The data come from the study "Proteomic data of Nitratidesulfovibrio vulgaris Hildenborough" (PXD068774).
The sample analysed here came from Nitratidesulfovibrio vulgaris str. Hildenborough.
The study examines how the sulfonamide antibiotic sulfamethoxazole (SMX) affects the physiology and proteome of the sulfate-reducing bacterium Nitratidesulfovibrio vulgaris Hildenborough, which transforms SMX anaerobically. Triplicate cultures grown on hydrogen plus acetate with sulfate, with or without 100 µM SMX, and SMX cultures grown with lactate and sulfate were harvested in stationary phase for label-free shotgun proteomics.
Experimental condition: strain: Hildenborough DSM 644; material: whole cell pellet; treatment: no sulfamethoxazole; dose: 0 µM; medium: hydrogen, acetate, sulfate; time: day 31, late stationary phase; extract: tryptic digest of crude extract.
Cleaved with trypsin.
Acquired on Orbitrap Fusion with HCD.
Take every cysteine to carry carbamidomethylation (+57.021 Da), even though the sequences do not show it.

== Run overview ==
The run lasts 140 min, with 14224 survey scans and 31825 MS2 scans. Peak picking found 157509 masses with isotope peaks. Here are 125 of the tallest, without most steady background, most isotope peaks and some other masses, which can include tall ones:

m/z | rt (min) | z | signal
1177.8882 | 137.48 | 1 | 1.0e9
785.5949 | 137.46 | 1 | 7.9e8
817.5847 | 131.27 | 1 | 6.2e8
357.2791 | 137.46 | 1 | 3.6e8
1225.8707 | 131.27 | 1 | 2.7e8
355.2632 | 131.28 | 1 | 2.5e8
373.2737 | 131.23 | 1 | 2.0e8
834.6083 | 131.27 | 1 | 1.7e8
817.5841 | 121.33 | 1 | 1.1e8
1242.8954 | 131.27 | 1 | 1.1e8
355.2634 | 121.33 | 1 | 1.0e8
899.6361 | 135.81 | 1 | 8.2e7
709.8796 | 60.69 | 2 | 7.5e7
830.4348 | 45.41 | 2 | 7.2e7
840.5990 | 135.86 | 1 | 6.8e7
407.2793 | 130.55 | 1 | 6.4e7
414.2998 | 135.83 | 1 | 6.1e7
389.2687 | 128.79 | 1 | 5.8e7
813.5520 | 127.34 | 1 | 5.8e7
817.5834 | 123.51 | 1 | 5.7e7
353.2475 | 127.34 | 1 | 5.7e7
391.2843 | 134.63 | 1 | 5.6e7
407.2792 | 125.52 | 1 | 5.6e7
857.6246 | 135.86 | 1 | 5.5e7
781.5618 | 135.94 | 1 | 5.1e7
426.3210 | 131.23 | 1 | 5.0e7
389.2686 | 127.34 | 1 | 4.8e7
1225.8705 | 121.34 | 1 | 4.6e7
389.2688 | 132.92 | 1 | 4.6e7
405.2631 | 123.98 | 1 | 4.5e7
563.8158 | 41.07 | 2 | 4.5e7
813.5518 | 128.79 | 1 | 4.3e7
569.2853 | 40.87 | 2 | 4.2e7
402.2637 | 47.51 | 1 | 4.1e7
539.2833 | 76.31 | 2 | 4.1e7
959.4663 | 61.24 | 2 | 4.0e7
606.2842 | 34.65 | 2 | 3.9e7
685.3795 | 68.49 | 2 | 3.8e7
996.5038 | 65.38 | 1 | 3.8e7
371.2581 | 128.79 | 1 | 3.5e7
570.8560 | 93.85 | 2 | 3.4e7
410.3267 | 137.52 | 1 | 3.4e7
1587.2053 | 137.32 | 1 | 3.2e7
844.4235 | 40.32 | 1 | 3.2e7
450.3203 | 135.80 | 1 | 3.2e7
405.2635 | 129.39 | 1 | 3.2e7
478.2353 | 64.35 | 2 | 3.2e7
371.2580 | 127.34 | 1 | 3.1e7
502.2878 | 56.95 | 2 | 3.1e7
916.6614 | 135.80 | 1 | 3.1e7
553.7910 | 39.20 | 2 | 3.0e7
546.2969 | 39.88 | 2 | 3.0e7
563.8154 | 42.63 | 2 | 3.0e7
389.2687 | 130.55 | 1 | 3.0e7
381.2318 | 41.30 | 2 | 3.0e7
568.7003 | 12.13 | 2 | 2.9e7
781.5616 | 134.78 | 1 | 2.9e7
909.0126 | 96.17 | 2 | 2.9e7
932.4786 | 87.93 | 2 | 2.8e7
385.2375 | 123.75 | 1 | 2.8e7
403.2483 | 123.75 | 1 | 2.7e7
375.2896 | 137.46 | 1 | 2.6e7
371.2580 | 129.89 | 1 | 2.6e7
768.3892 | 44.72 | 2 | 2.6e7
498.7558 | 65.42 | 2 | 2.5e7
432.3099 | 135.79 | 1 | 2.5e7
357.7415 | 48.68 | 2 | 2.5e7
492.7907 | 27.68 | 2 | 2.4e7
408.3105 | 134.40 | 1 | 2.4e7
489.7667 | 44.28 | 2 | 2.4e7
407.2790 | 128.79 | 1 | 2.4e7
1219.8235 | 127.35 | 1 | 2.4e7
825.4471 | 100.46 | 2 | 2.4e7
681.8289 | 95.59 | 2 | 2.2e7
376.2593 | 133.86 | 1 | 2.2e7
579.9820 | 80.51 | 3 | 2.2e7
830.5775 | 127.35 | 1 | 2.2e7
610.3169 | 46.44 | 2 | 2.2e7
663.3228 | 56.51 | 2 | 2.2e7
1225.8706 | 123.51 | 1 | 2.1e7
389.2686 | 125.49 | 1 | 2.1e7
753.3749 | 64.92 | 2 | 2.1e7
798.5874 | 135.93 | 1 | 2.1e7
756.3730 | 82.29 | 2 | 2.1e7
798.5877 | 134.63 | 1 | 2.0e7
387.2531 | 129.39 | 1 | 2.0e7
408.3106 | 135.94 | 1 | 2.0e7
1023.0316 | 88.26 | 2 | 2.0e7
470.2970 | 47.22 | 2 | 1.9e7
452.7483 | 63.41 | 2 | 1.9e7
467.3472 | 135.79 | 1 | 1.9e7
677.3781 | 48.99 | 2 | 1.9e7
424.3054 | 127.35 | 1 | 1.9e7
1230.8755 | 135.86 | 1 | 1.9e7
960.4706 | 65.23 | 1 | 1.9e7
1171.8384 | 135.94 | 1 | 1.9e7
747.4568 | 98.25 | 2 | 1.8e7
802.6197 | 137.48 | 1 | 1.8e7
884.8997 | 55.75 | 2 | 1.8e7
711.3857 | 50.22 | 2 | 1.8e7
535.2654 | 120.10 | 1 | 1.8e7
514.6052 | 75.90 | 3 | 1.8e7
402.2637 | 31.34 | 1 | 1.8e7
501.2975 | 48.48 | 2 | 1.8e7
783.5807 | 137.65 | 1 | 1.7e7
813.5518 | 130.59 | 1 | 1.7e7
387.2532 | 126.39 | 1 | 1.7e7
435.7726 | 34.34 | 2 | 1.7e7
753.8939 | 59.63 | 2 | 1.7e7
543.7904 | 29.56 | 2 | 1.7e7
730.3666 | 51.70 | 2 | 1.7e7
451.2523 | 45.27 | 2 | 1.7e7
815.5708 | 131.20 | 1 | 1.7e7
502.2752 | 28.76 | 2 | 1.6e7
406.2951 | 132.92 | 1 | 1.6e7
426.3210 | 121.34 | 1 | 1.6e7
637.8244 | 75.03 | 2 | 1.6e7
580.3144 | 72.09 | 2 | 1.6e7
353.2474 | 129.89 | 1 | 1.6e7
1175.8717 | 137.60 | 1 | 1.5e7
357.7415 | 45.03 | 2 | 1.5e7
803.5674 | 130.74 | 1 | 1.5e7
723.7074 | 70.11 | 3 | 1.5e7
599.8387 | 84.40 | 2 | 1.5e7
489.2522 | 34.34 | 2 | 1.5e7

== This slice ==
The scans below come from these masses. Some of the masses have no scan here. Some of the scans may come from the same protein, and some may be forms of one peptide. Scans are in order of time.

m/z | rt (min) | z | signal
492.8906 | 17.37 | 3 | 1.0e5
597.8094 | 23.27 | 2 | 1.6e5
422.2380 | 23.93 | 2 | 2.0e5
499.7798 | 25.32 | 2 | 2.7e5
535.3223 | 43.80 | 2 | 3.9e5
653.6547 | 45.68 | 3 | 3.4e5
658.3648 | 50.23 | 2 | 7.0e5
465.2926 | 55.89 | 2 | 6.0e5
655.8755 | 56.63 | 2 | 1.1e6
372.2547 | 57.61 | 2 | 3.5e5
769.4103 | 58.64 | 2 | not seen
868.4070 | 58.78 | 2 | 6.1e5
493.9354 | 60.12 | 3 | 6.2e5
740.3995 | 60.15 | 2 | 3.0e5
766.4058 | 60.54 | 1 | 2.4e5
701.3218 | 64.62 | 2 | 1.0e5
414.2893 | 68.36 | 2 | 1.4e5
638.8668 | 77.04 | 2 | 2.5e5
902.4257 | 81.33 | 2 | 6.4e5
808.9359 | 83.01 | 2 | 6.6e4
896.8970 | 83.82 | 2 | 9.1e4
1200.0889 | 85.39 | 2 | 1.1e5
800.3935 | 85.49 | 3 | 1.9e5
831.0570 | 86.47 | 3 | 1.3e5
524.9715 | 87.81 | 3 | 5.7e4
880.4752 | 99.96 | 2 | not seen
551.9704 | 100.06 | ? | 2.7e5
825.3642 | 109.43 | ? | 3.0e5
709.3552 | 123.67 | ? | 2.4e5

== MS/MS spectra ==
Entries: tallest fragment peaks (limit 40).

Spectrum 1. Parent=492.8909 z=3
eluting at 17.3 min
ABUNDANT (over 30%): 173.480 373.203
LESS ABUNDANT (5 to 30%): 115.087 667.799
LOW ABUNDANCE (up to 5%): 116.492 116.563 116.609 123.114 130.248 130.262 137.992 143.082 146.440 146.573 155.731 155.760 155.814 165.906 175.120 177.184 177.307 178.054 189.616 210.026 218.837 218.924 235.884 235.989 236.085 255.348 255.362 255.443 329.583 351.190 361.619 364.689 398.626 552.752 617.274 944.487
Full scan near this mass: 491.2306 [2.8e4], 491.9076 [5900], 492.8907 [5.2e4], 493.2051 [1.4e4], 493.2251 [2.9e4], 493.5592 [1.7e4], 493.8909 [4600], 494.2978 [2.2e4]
Putative peptide: AATEEDDPRDTTR
Est. probability: 0.90
Assigned peaks:
115.09 a2
143.08 b2
175.12 y1
364.69 y6-NH3(2+)
373.20 y6(2+)
552.75 y9(2+)
617.27 y10(2+)
667.80 y11(2+)

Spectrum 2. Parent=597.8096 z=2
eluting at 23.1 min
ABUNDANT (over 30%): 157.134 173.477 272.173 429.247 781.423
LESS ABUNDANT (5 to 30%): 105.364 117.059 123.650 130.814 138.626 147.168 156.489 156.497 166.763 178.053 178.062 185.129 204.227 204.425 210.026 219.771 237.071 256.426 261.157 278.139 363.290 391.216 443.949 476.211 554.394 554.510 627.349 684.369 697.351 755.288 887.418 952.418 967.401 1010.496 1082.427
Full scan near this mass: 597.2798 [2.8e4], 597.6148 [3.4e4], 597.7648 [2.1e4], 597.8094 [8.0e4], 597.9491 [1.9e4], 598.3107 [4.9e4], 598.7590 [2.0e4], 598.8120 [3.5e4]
Putative peptide: ALGGDPGPTPAGGK
Est. probability: 0.90
Assigned peaks:
157.13 a2
185.13 b2
261.16 y3
391.22 y9(2+)
429.25 y5
627.35 y7
684.37 y8
781.42 y9
1010.50 y12

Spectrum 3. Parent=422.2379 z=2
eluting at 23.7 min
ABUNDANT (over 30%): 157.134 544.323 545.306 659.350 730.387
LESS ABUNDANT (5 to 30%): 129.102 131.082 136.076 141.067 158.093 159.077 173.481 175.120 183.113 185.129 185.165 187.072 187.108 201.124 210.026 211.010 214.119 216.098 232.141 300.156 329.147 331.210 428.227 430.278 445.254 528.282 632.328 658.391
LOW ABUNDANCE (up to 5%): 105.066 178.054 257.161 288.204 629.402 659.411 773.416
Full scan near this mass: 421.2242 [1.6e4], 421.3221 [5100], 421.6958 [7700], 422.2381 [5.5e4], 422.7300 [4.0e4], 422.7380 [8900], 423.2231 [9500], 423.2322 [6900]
Putative peptide: LADVNVGR
Est. probability: 0.99
Assigned peaks:
157.13 a2
158.09 y1-NH3
159.08 AD-CO internal
175.12 y1
185.13 b2
187.07 AD internal
214.12 VN internal
232.14 y2
300.16 b3
329.15 DVN internal
331.21 y3
428.23 y4-NH3
445.25 y4
544.32 y5
659.35 y6
730.39 y7

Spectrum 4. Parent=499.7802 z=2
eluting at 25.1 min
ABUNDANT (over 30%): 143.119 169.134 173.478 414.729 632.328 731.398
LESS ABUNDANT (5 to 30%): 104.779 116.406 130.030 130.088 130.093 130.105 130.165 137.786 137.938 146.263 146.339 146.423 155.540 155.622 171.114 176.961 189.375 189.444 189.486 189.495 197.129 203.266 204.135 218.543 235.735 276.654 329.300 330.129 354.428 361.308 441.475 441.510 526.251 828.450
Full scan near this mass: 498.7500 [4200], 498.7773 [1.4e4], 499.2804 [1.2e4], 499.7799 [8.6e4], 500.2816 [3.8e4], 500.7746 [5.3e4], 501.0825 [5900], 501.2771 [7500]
Putative peptide: AVPVEEAVGK
Est. probability: 0.90
Assigned peaks:
130.09 y1-NH3
143.12 a2
169.13 VP-CO internal
171.11 b2
197.13 VP internal
204.14 y2
330.13 EEA internal
414.73 y8(2+)
526.25 PVEEA internal
632.33 y6
731.40 y7
828.45 y8

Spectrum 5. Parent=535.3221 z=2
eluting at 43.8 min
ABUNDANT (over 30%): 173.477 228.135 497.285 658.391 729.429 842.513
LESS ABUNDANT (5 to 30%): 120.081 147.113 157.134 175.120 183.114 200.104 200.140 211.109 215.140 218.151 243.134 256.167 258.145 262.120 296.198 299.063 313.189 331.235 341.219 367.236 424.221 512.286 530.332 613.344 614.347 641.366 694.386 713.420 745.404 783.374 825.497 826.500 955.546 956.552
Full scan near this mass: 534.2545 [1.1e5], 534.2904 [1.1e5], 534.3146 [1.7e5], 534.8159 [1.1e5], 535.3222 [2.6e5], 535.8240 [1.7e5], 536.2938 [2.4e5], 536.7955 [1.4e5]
Putative peptide: LNLAQAQLAK
Est. probability: 0.99
Assigned peaks:
147.11 y1
200.10 AQ internal
200.14 a2
211.11 b2-NH3
218.15 y2
228.14 b2
313.19 LAQ internal
331.24 y3
341.22 b3
530.33 y5
641.37 y6-NH3
658.39 y6
729.43 y7
842.51 y8
956.55 y9

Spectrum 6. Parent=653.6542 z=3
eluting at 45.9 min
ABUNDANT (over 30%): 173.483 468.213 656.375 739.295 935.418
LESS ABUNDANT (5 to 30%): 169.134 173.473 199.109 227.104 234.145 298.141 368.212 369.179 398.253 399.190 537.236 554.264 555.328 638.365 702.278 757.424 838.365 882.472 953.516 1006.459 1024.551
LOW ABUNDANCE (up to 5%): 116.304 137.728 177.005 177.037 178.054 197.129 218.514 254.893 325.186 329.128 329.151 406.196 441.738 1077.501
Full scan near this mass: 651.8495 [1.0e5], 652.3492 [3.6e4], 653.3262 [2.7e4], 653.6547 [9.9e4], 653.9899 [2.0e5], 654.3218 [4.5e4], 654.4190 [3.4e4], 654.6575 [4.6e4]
Putative peptide: no peptide assigned

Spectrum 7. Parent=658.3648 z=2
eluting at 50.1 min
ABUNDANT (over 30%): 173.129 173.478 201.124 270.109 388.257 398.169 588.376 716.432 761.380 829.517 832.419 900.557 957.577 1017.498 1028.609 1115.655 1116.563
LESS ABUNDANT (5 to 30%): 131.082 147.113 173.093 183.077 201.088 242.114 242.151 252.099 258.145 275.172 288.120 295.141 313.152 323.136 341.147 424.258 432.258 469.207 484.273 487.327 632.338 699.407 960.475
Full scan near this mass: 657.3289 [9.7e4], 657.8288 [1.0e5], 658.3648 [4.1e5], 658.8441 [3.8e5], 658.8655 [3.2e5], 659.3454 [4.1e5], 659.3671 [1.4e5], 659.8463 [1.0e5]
Putative peptide: EASAGALQTVLQK
Est. probability: 0.99
Assigned peaks:
147.11 y1
173.09 a2
183.08 b2-H2O
201.09 b2
242.15 LQ internal
258.15 y2-NH3
270.11 b3-H2O
275.17 y2
288.12 b3
341.15 b4-H2O
388.26 y3
398.17 b5-H2O
469.21 b6-H2O
487.33 y4
588.38 y5
699.41 y6-NH3
716.43 y6
829.52 y7
900.56 y8
957.58 y9
1028.61 y10
1115.66 y11
Looks chimeric with: SIVGQAEAEAVSR, charge 2, m/z 658.84; its peaks: b2 201.12, y4 432.26, y6 632.34, y7 761.38, y8 832.42, y9 960.48, y10 1017.50, y11 1116.56

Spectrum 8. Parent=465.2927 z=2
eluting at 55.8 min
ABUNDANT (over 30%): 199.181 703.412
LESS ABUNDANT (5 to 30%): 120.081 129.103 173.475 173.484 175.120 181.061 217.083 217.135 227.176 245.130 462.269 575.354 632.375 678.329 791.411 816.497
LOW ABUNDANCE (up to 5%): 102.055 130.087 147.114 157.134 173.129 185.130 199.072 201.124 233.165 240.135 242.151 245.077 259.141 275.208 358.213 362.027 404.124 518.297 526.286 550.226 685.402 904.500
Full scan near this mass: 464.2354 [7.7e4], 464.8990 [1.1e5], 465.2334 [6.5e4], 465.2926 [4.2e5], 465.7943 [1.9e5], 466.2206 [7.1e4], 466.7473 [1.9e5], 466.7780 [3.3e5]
Putative peptide: LLAGLSVTR
Est. probability: 0.99
Assigned peaks:
157.13 LA-CO internal
173.13 LS-CO internal
175.12 y1
185.13 LA internal
199.18 a2
201.12 LS internal
227.18 b2
242.15 LAG internal
259.14 y2-NH3
358.21 y3-NH3
462.27 y4
575.35 y5
632.38 y6
685.40 y7-H2O
703.41 y7
816.50 y8

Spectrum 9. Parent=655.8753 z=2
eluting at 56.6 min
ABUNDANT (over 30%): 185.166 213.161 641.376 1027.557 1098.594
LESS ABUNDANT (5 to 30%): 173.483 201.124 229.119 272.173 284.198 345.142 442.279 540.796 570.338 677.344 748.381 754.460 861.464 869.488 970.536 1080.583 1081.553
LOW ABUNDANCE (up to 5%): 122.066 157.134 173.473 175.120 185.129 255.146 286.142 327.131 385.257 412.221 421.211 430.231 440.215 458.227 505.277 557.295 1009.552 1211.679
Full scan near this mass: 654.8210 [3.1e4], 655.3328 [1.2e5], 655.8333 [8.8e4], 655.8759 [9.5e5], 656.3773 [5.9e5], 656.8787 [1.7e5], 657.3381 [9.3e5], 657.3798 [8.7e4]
Putative peptide: VLAGTDIAQGLPR
Est. probability: 0.99
Assigned peaks:
157.13 LA-CO internal
175.12 y1
185.13 LA internal
185.17 a2
201.12 DI-CO internal
213.16 b2
229.12 DI internal
255.15 y2-NH3
272.17 y2
284.20 b3
345.14 AGTD internal
385.26 y3
442.28 y4
505.28 y10-H2O(2+)
540.80 y11-H2O(2+)
557.30 b6
570.34 y5
641.38 y6
754.46 y7
970.54 y9
1009.55 y10-H2O
1027.56 y10
1080.58 y11-H2O
1098.59 y11
1211.68 y12

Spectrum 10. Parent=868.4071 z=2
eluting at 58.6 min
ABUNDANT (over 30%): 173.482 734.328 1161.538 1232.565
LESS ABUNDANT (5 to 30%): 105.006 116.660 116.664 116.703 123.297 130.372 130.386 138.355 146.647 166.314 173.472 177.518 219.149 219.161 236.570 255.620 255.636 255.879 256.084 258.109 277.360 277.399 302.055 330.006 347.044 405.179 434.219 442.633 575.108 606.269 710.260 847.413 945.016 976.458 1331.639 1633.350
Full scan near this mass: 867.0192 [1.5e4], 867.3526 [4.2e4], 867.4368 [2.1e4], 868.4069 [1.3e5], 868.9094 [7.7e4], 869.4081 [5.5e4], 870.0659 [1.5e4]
Putative peptide: GAEFVAGQELGAGDVCR
Est. probability: 0.99
Assigned peaks:
258.11 b3
405.18 b4
434.22 y3
606.27 y5
734.33 y7
847.41 y8
976.46 y9
1161.54 y11
1232.57 y12
1331.64 y13

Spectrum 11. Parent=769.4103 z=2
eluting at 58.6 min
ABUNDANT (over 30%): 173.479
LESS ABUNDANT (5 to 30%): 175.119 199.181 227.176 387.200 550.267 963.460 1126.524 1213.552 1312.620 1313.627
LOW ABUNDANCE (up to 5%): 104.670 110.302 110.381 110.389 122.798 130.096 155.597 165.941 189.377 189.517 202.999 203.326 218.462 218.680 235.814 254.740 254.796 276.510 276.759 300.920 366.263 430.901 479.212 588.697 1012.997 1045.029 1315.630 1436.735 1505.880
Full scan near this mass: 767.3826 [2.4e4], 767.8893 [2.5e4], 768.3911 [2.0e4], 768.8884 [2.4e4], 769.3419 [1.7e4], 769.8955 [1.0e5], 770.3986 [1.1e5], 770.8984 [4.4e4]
Putative peptide: unassigned

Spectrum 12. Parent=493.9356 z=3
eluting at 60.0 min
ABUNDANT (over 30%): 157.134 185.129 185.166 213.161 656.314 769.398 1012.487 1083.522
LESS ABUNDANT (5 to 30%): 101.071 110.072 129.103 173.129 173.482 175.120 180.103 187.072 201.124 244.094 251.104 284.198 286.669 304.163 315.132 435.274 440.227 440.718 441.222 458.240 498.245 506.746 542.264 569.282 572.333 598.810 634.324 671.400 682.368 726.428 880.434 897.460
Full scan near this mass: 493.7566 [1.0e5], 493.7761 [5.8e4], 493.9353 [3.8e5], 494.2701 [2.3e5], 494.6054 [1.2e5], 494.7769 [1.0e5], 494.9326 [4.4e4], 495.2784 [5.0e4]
Putative peptide: LVAIADQLSQHER
Est. probability: 0.99
Assigned peaks:
101.07 immonium Q
110.07 immonium H
157.13 AI-CO internal
173.13 LS-CO internal
175.12 y1
185.13 AI internal
185.17 a2
187.07 AD internal
201.12 LS internal
213.16 b2
244.09 DQ internal
284.20 b3
304.16 y2
315.13 ADQ internal
440.23 y7-H2O(2+)
440.72 y7-NH3(2+)
441.22 y3
506.75 y8(2+)
542.26 y9(2+)
569.28 y4
598.81 y10(2+)
634.32 y11(2+)
656.31 y5
769.40 y6
880.43 y7-NH3
897.46 y7
1012.49 y8
1083.52 y9

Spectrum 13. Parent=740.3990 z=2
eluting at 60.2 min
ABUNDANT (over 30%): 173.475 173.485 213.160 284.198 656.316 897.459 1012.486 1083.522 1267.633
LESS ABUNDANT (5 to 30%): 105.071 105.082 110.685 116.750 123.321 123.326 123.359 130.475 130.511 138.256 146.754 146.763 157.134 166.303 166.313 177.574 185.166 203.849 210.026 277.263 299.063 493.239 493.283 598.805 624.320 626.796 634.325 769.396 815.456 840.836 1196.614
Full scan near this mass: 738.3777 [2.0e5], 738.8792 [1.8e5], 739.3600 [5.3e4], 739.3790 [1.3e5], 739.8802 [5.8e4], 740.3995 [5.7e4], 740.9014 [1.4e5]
The same neutral mass as scan 12, at another charge and at about the same time. The peaks in common include scan 12's b3, y5, y6, y7, y8, y9, y10(2+) and y11(2+).
Putative peptide: LVAIADQLSQHER
Est. probability: 0.99
Assigned peaks:
185.17 a2
213.16 b2
284.20 b3
598.81 y10(2+)
634.33 y11(2+)
656.32 y5
769.40 y6
897.46 y7
1012.49 y8
1083.52 y9
1196.61 y10
1267.63 y11

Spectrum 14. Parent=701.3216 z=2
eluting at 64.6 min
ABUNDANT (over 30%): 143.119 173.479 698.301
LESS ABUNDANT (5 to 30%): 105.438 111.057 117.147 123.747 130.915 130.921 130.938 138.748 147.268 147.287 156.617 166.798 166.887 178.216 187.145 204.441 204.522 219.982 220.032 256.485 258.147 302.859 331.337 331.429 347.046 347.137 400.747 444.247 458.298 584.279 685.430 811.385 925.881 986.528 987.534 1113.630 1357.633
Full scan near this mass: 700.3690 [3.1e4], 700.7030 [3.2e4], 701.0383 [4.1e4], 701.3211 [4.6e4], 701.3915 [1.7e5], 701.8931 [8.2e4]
Putative peptide: unidentified

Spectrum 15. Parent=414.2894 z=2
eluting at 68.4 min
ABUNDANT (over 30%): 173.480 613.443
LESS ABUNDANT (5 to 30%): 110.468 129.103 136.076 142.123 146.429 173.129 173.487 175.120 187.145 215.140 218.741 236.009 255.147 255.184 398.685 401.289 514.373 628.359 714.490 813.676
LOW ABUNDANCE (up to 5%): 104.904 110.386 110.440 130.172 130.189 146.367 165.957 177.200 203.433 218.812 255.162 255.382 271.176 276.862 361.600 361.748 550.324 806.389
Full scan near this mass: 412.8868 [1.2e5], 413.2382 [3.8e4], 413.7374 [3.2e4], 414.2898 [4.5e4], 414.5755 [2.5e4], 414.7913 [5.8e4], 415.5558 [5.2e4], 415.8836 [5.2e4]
Putative peptide: LTVLLLR
Est. probability: 0.99
Assigned peaks:
175.12 y1
187.15 a2
215.14 b2
271.18 y2-NH3
401.29 y3
514.37 y4
613.44 y5
714.49 y6

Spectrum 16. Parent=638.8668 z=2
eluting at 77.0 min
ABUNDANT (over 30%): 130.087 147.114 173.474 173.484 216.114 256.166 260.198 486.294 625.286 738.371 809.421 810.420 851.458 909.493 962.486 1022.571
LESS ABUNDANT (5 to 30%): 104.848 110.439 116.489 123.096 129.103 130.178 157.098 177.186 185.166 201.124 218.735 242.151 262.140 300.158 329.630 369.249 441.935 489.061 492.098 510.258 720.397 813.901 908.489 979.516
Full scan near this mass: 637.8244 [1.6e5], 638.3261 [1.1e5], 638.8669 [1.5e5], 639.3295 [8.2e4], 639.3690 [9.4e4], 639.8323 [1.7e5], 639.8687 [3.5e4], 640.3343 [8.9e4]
Putative peptide: VGVLVTGTEVFR
Est. probability: 0.90
Assigned peaks:
129.10 a2
157.10 b2
256.17 b3
369.25 b4
809.42 y7
908.49 y8

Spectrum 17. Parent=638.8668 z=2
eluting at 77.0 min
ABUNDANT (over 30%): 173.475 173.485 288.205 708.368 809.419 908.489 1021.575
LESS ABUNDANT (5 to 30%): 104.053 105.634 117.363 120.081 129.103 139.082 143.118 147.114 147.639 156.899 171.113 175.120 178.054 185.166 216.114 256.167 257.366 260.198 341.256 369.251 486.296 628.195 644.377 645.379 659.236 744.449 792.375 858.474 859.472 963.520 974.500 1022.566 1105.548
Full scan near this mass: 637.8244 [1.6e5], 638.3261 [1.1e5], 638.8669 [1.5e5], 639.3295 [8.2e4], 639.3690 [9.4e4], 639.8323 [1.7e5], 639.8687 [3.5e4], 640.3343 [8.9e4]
Same precursor as scan 16 and at about the same time. The peaks in common include scan 16's b3, b4, y7 and y8.
Putative peptide: VGVLVTGTEVFR
Est. probability: 0.90
Assigned peaks:
120.08 immonium F
129.10 a2
175.12 y1
256.17 b3
341.26 a4
369.25 b4
708.37 y6
809.42 y7
908.49 y8
1021.58 y9

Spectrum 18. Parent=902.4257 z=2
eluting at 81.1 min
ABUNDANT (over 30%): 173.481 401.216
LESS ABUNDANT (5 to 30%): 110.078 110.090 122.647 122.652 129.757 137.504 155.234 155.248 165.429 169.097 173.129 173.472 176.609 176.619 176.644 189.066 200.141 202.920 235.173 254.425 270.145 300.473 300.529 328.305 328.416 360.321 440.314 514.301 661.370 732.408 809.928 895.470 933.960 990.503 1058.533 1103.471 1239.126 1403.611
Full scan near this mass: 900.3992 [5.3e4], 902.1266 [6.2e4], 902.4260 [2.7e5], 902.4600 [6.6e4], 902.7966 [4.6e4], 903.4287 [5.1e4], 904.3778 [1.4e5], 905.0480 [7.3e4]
Putative peptide: LSSLDDDYYAFIPER
Est. probability: 0.90
Assigned peaks:
173.13 a2
270.15 b3-H2O
401.22 y3
514.30 y4
661.37 y5
732.41 y6
895.47 y7
1058.53 y8

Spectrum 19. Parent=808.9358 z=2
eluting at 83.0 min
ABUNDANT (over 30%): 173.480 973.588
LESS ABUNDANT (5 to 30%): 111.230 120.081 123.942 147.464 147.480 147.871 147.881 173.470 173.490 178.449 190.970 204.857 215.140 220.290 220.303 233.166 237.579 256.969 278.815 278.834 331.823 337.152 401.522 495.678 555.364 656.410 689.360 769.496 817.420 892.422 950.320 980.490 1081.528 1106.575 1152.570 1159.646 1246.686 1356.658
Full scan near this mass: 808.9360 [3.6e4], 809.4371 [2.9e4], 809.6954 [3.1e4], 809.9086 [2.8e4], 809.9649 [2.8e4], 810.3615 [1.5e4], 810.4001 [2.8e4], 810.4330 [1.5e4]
Putative peptide: LEQSGEGFLTPALVR
Est. probability: 0.90
Assigned peaks:
120.08 immonium F
215.14 a2
555.36 y5
656.41 y6
769.50 y7
973.59 y9
1159.65 y11
1246.69 y12
Looks chimeric with: FIGFATYQTDANLR, charge 2, m/z 808.91; its peaks: y6 689.36, y7 817.42, y8 980.49, y9 1081.53, y10 1152.57, y12 1356.66

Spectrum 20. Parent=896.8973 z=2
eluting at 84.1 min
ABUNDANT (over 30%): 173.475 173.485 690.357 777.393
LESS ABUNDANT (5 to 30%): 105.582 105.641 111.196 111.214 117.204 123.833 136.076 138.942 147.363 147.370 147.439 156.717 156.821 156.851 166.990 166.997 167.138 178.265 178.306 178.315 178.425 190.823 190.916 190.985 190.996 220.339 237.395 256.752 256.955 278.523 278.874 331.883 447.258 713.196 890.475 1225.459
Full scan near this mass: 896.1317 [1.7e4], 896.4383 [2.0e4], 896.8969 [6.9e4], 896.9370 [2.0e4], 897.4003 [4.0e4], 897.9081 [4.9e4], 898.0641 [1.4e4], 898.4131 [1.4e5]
Putative peptide: no reliable match

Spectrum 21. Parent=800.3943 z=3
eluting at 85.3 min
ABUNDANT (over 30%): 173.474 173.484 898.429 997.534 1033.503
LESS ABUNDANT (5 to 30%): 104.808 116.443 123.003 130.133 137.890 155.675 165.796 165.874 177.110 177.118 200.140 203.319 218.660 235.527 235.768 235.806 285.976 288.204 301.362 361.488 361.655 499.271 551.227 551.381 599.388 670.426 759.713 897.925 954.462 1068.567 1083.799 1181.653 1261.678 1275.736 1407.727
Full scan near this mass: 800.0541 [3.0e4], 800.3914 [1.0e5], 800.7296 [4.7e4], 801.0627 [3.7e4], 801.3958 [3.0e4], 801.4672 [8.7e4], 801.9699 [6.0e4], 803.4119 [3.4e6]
Putative peptide: ANQLGCDMAGTVIAPDDAPLITR
Est. probability: 0.60
Assigned peaks:
499.27 y9(2+)
599.39 y5
670.43 y6
997.53 y9
1068.57 y10
1181.65 y11

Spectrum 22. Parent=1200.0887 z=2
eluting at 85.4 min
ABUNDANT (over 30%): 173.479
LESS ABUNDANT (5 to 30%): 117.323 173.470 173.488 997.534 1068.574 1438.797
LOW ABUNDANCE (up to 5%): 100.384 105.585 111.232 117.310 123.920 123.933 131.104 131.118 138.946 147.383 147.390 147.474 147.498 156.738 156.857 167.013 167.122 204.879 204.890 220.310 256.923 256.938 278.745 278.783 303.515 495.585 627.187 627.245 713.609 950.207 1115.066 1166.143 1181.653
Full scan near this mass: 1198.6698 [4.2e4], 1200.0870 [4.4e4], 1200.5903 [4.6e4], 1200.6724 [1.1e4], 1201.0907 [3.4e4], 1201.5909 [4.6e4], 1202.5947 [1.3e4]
Putative peptide: ANQLGCDMAGTVIAPDDAPLITR
Est. probability: 0.60
Assigned peaks:
627.25 b6-NH3
997.53 y9
1068.57 y10
1181.65 y11
1438.80 y14

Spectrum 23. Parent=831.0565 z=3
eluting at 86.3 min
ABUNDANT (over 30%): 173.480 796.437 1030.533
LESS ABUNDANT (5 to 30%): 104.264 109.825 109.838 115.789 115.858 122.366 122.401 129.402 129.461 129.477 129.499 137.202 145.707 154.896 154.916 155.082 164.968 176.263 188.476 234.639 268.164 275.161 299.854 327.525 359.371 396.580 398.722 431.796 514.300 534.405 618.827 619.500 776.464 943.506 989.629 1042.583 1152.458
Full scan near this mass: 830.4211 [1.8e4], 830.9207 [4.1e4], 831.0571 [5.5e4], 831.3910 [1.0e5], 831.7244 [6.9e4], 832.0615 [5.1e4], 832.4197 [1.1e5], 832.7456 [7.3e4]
Putative peptide: SCQGESPYEVGPGLSFPGQPELR
Est. probability: 0.60
Assigned peaks:
398.72 y7(2+)
514.30 y4
796.44 y7
943.51 y8
1030.53 y9

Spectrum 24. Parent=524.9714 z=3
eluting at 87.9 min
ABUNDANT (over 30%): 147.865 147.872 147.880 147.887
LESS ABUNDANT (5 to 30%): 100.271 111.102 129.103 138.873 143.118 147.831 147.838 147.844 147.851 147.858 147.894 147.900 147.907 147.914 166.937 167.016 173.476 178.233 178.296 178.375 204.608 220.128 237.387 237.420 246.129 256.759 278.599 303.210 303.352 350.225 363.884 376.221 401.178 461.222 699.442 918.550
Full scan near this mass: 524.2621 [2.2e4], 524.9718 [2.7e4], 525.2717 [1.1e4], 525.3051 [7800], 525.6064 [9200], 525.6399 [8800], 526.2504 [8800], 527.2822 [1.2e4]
Putative peptide: GIIEDKFAPIITQK
Est. probability: 0.60
Assigned peaks:
129.10 y1-H2O
143.12 a2
350.23 y6(2+)
376.22 y3
699.44 y6

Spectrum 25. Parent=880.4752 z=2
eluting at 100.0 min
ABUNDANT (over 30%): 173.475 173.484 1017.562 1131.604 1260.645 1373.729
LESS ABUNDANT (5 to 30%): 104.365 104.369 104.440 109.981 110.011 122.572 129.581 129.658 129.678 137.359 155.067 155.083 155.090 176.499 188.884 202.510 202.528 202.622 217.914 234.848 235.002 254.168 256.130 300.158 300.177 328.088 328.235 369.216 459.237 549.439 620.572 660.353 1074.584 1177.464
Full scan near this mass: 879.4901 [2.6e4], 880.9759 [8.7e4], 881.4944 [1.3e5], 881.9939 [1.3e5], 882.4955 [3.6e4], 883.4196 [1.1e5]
Putative peptide: ATTLLEGGPLFSVAPMR
Est. probability: 0.90
Assigned peaks:
155.08 b2-H2O
256.13 b3-H2O
300.16 LEG internal
369.22 b4-H2O
660.35 y6
1017.56 y9
1074.58 y10
1131.60 y11
1260.65 y12
1373.73 y13

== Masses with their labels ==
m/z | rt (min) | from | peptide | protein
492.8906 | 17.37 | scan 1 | AATEEDDPRDTTR | rnr
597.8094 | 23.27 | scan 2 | ALGGDPGPTPAGGK | rnr
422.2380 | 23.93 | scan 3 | LADVNVGR | rnr
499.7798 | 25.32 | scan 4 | AVPVEEAVGK | Tungsten formylmethanofuran dehydrogenase family protein/molybdopterin binding protein (Q72FN8)
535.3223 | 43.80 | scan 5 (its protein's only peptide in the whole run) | LNLAQAQLAK | Uncharacterized protein (Q72WI1) (rests on one peptide)
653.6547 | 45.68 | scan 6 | no label | -
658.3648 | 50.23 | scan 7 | EASAGALQTVLQK | rnr
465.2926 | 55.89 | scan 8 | LLAGLSVTR | Tungsten formylmethanofuran dehydrogenase family protein/molybdopterin binding protein (Q72FN8)
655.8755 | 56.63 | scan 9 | VLAGTDIAQGLPR | rnr
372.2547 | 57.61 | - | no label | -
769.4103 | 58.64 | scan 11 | no label | -
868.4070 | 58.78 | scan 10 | GAEFVAGQELGAGDVCR | Tungsten formylmethanofuran dehydrogenase family protein/molybdopterin binding protein (Q72FN8)
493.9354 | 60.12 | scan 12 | LVAIADQLSQHER | rnr
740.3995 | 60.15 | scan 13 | LVAIADQLSQHER | rnr
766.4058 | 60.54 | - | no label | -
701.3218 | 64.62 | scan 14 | no label | -
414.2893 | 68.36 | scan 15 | LTVLLLR | rnr
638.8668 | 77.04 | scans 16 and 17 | VGVLVTGTEVFR | Tungsten formylmethanofuran dehydrogenase family protein/molybdopterin binding protein (Q72FN8)
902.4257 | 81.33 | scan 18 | LSSLDDDYYAFIPER | rnr
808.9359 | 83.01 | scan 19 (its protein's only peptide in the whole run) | LEQSGEGFLTPALVR | Aromatic amino acid decarboxylase, putative (Q72DR2) (rests on one peptide)
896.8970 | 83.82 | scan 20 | no label | -
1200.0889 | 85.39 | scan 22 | ANQLGCDMAGTVIAPDDAPLITR (uncertain) | Tungsten formylmethanofuran dehydrogenase family protein/molybdopterin binding protein (Q72FN8), if the peptide is right
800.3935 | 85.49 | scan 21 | ANQLGCDMAGTVIAPDDAPLITR (uncertain) | Tungsten formylmethanofuran dehydrogenase family protein/molybdopterin binding protein (Q72FN8), if the peptide is right
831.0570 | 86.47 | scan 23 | SCQGESPYEVGPGLSFPGQPELR (uncertain) | Tungsten formylmethanofuran dehydrogenase family protein/molybdopterin binding protein (Q72FN8), if the peptide is right
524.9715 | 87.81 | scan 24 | GIIEDKFAPIITQK (uncertain) | Tungsten formylmethanofuran dehydrogenase family protein/molybdopterin binding protein (Q72FN8), if the peptide is right
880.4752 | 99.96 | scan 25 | ATTLLEGGPLFSVAPMR | Tungsten formylmethanofuran dehydrogenase family protein/molybdopterin binding protein (Q72FN8)
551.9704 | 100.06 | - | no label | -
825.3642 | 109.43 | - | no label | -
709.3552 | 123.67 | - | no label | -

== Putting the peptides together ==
- Scans 1, 2, 3, 7, 9, 12, 13, 15 and 18: 8 peptides of Ribonuclease R (rnr, Q728Y5). These scans cover residues 497-522, 582-608, 621-627, 661-675, 697-704 and 784-796 of its 886 residues.
- Scans 4, 8, 10, 16, 17 and 25: 5 peptides of Tungsten formylmethanofuran dehydrogenase family protein/molybdopterin binding protein (DVU_0175, Q72FN8). These scans cover residues 203-212, 228-244, 356-372, 376-387 and 507-515 of its 543 residues. Scans 21, 22, 23 and 24 may belong here too.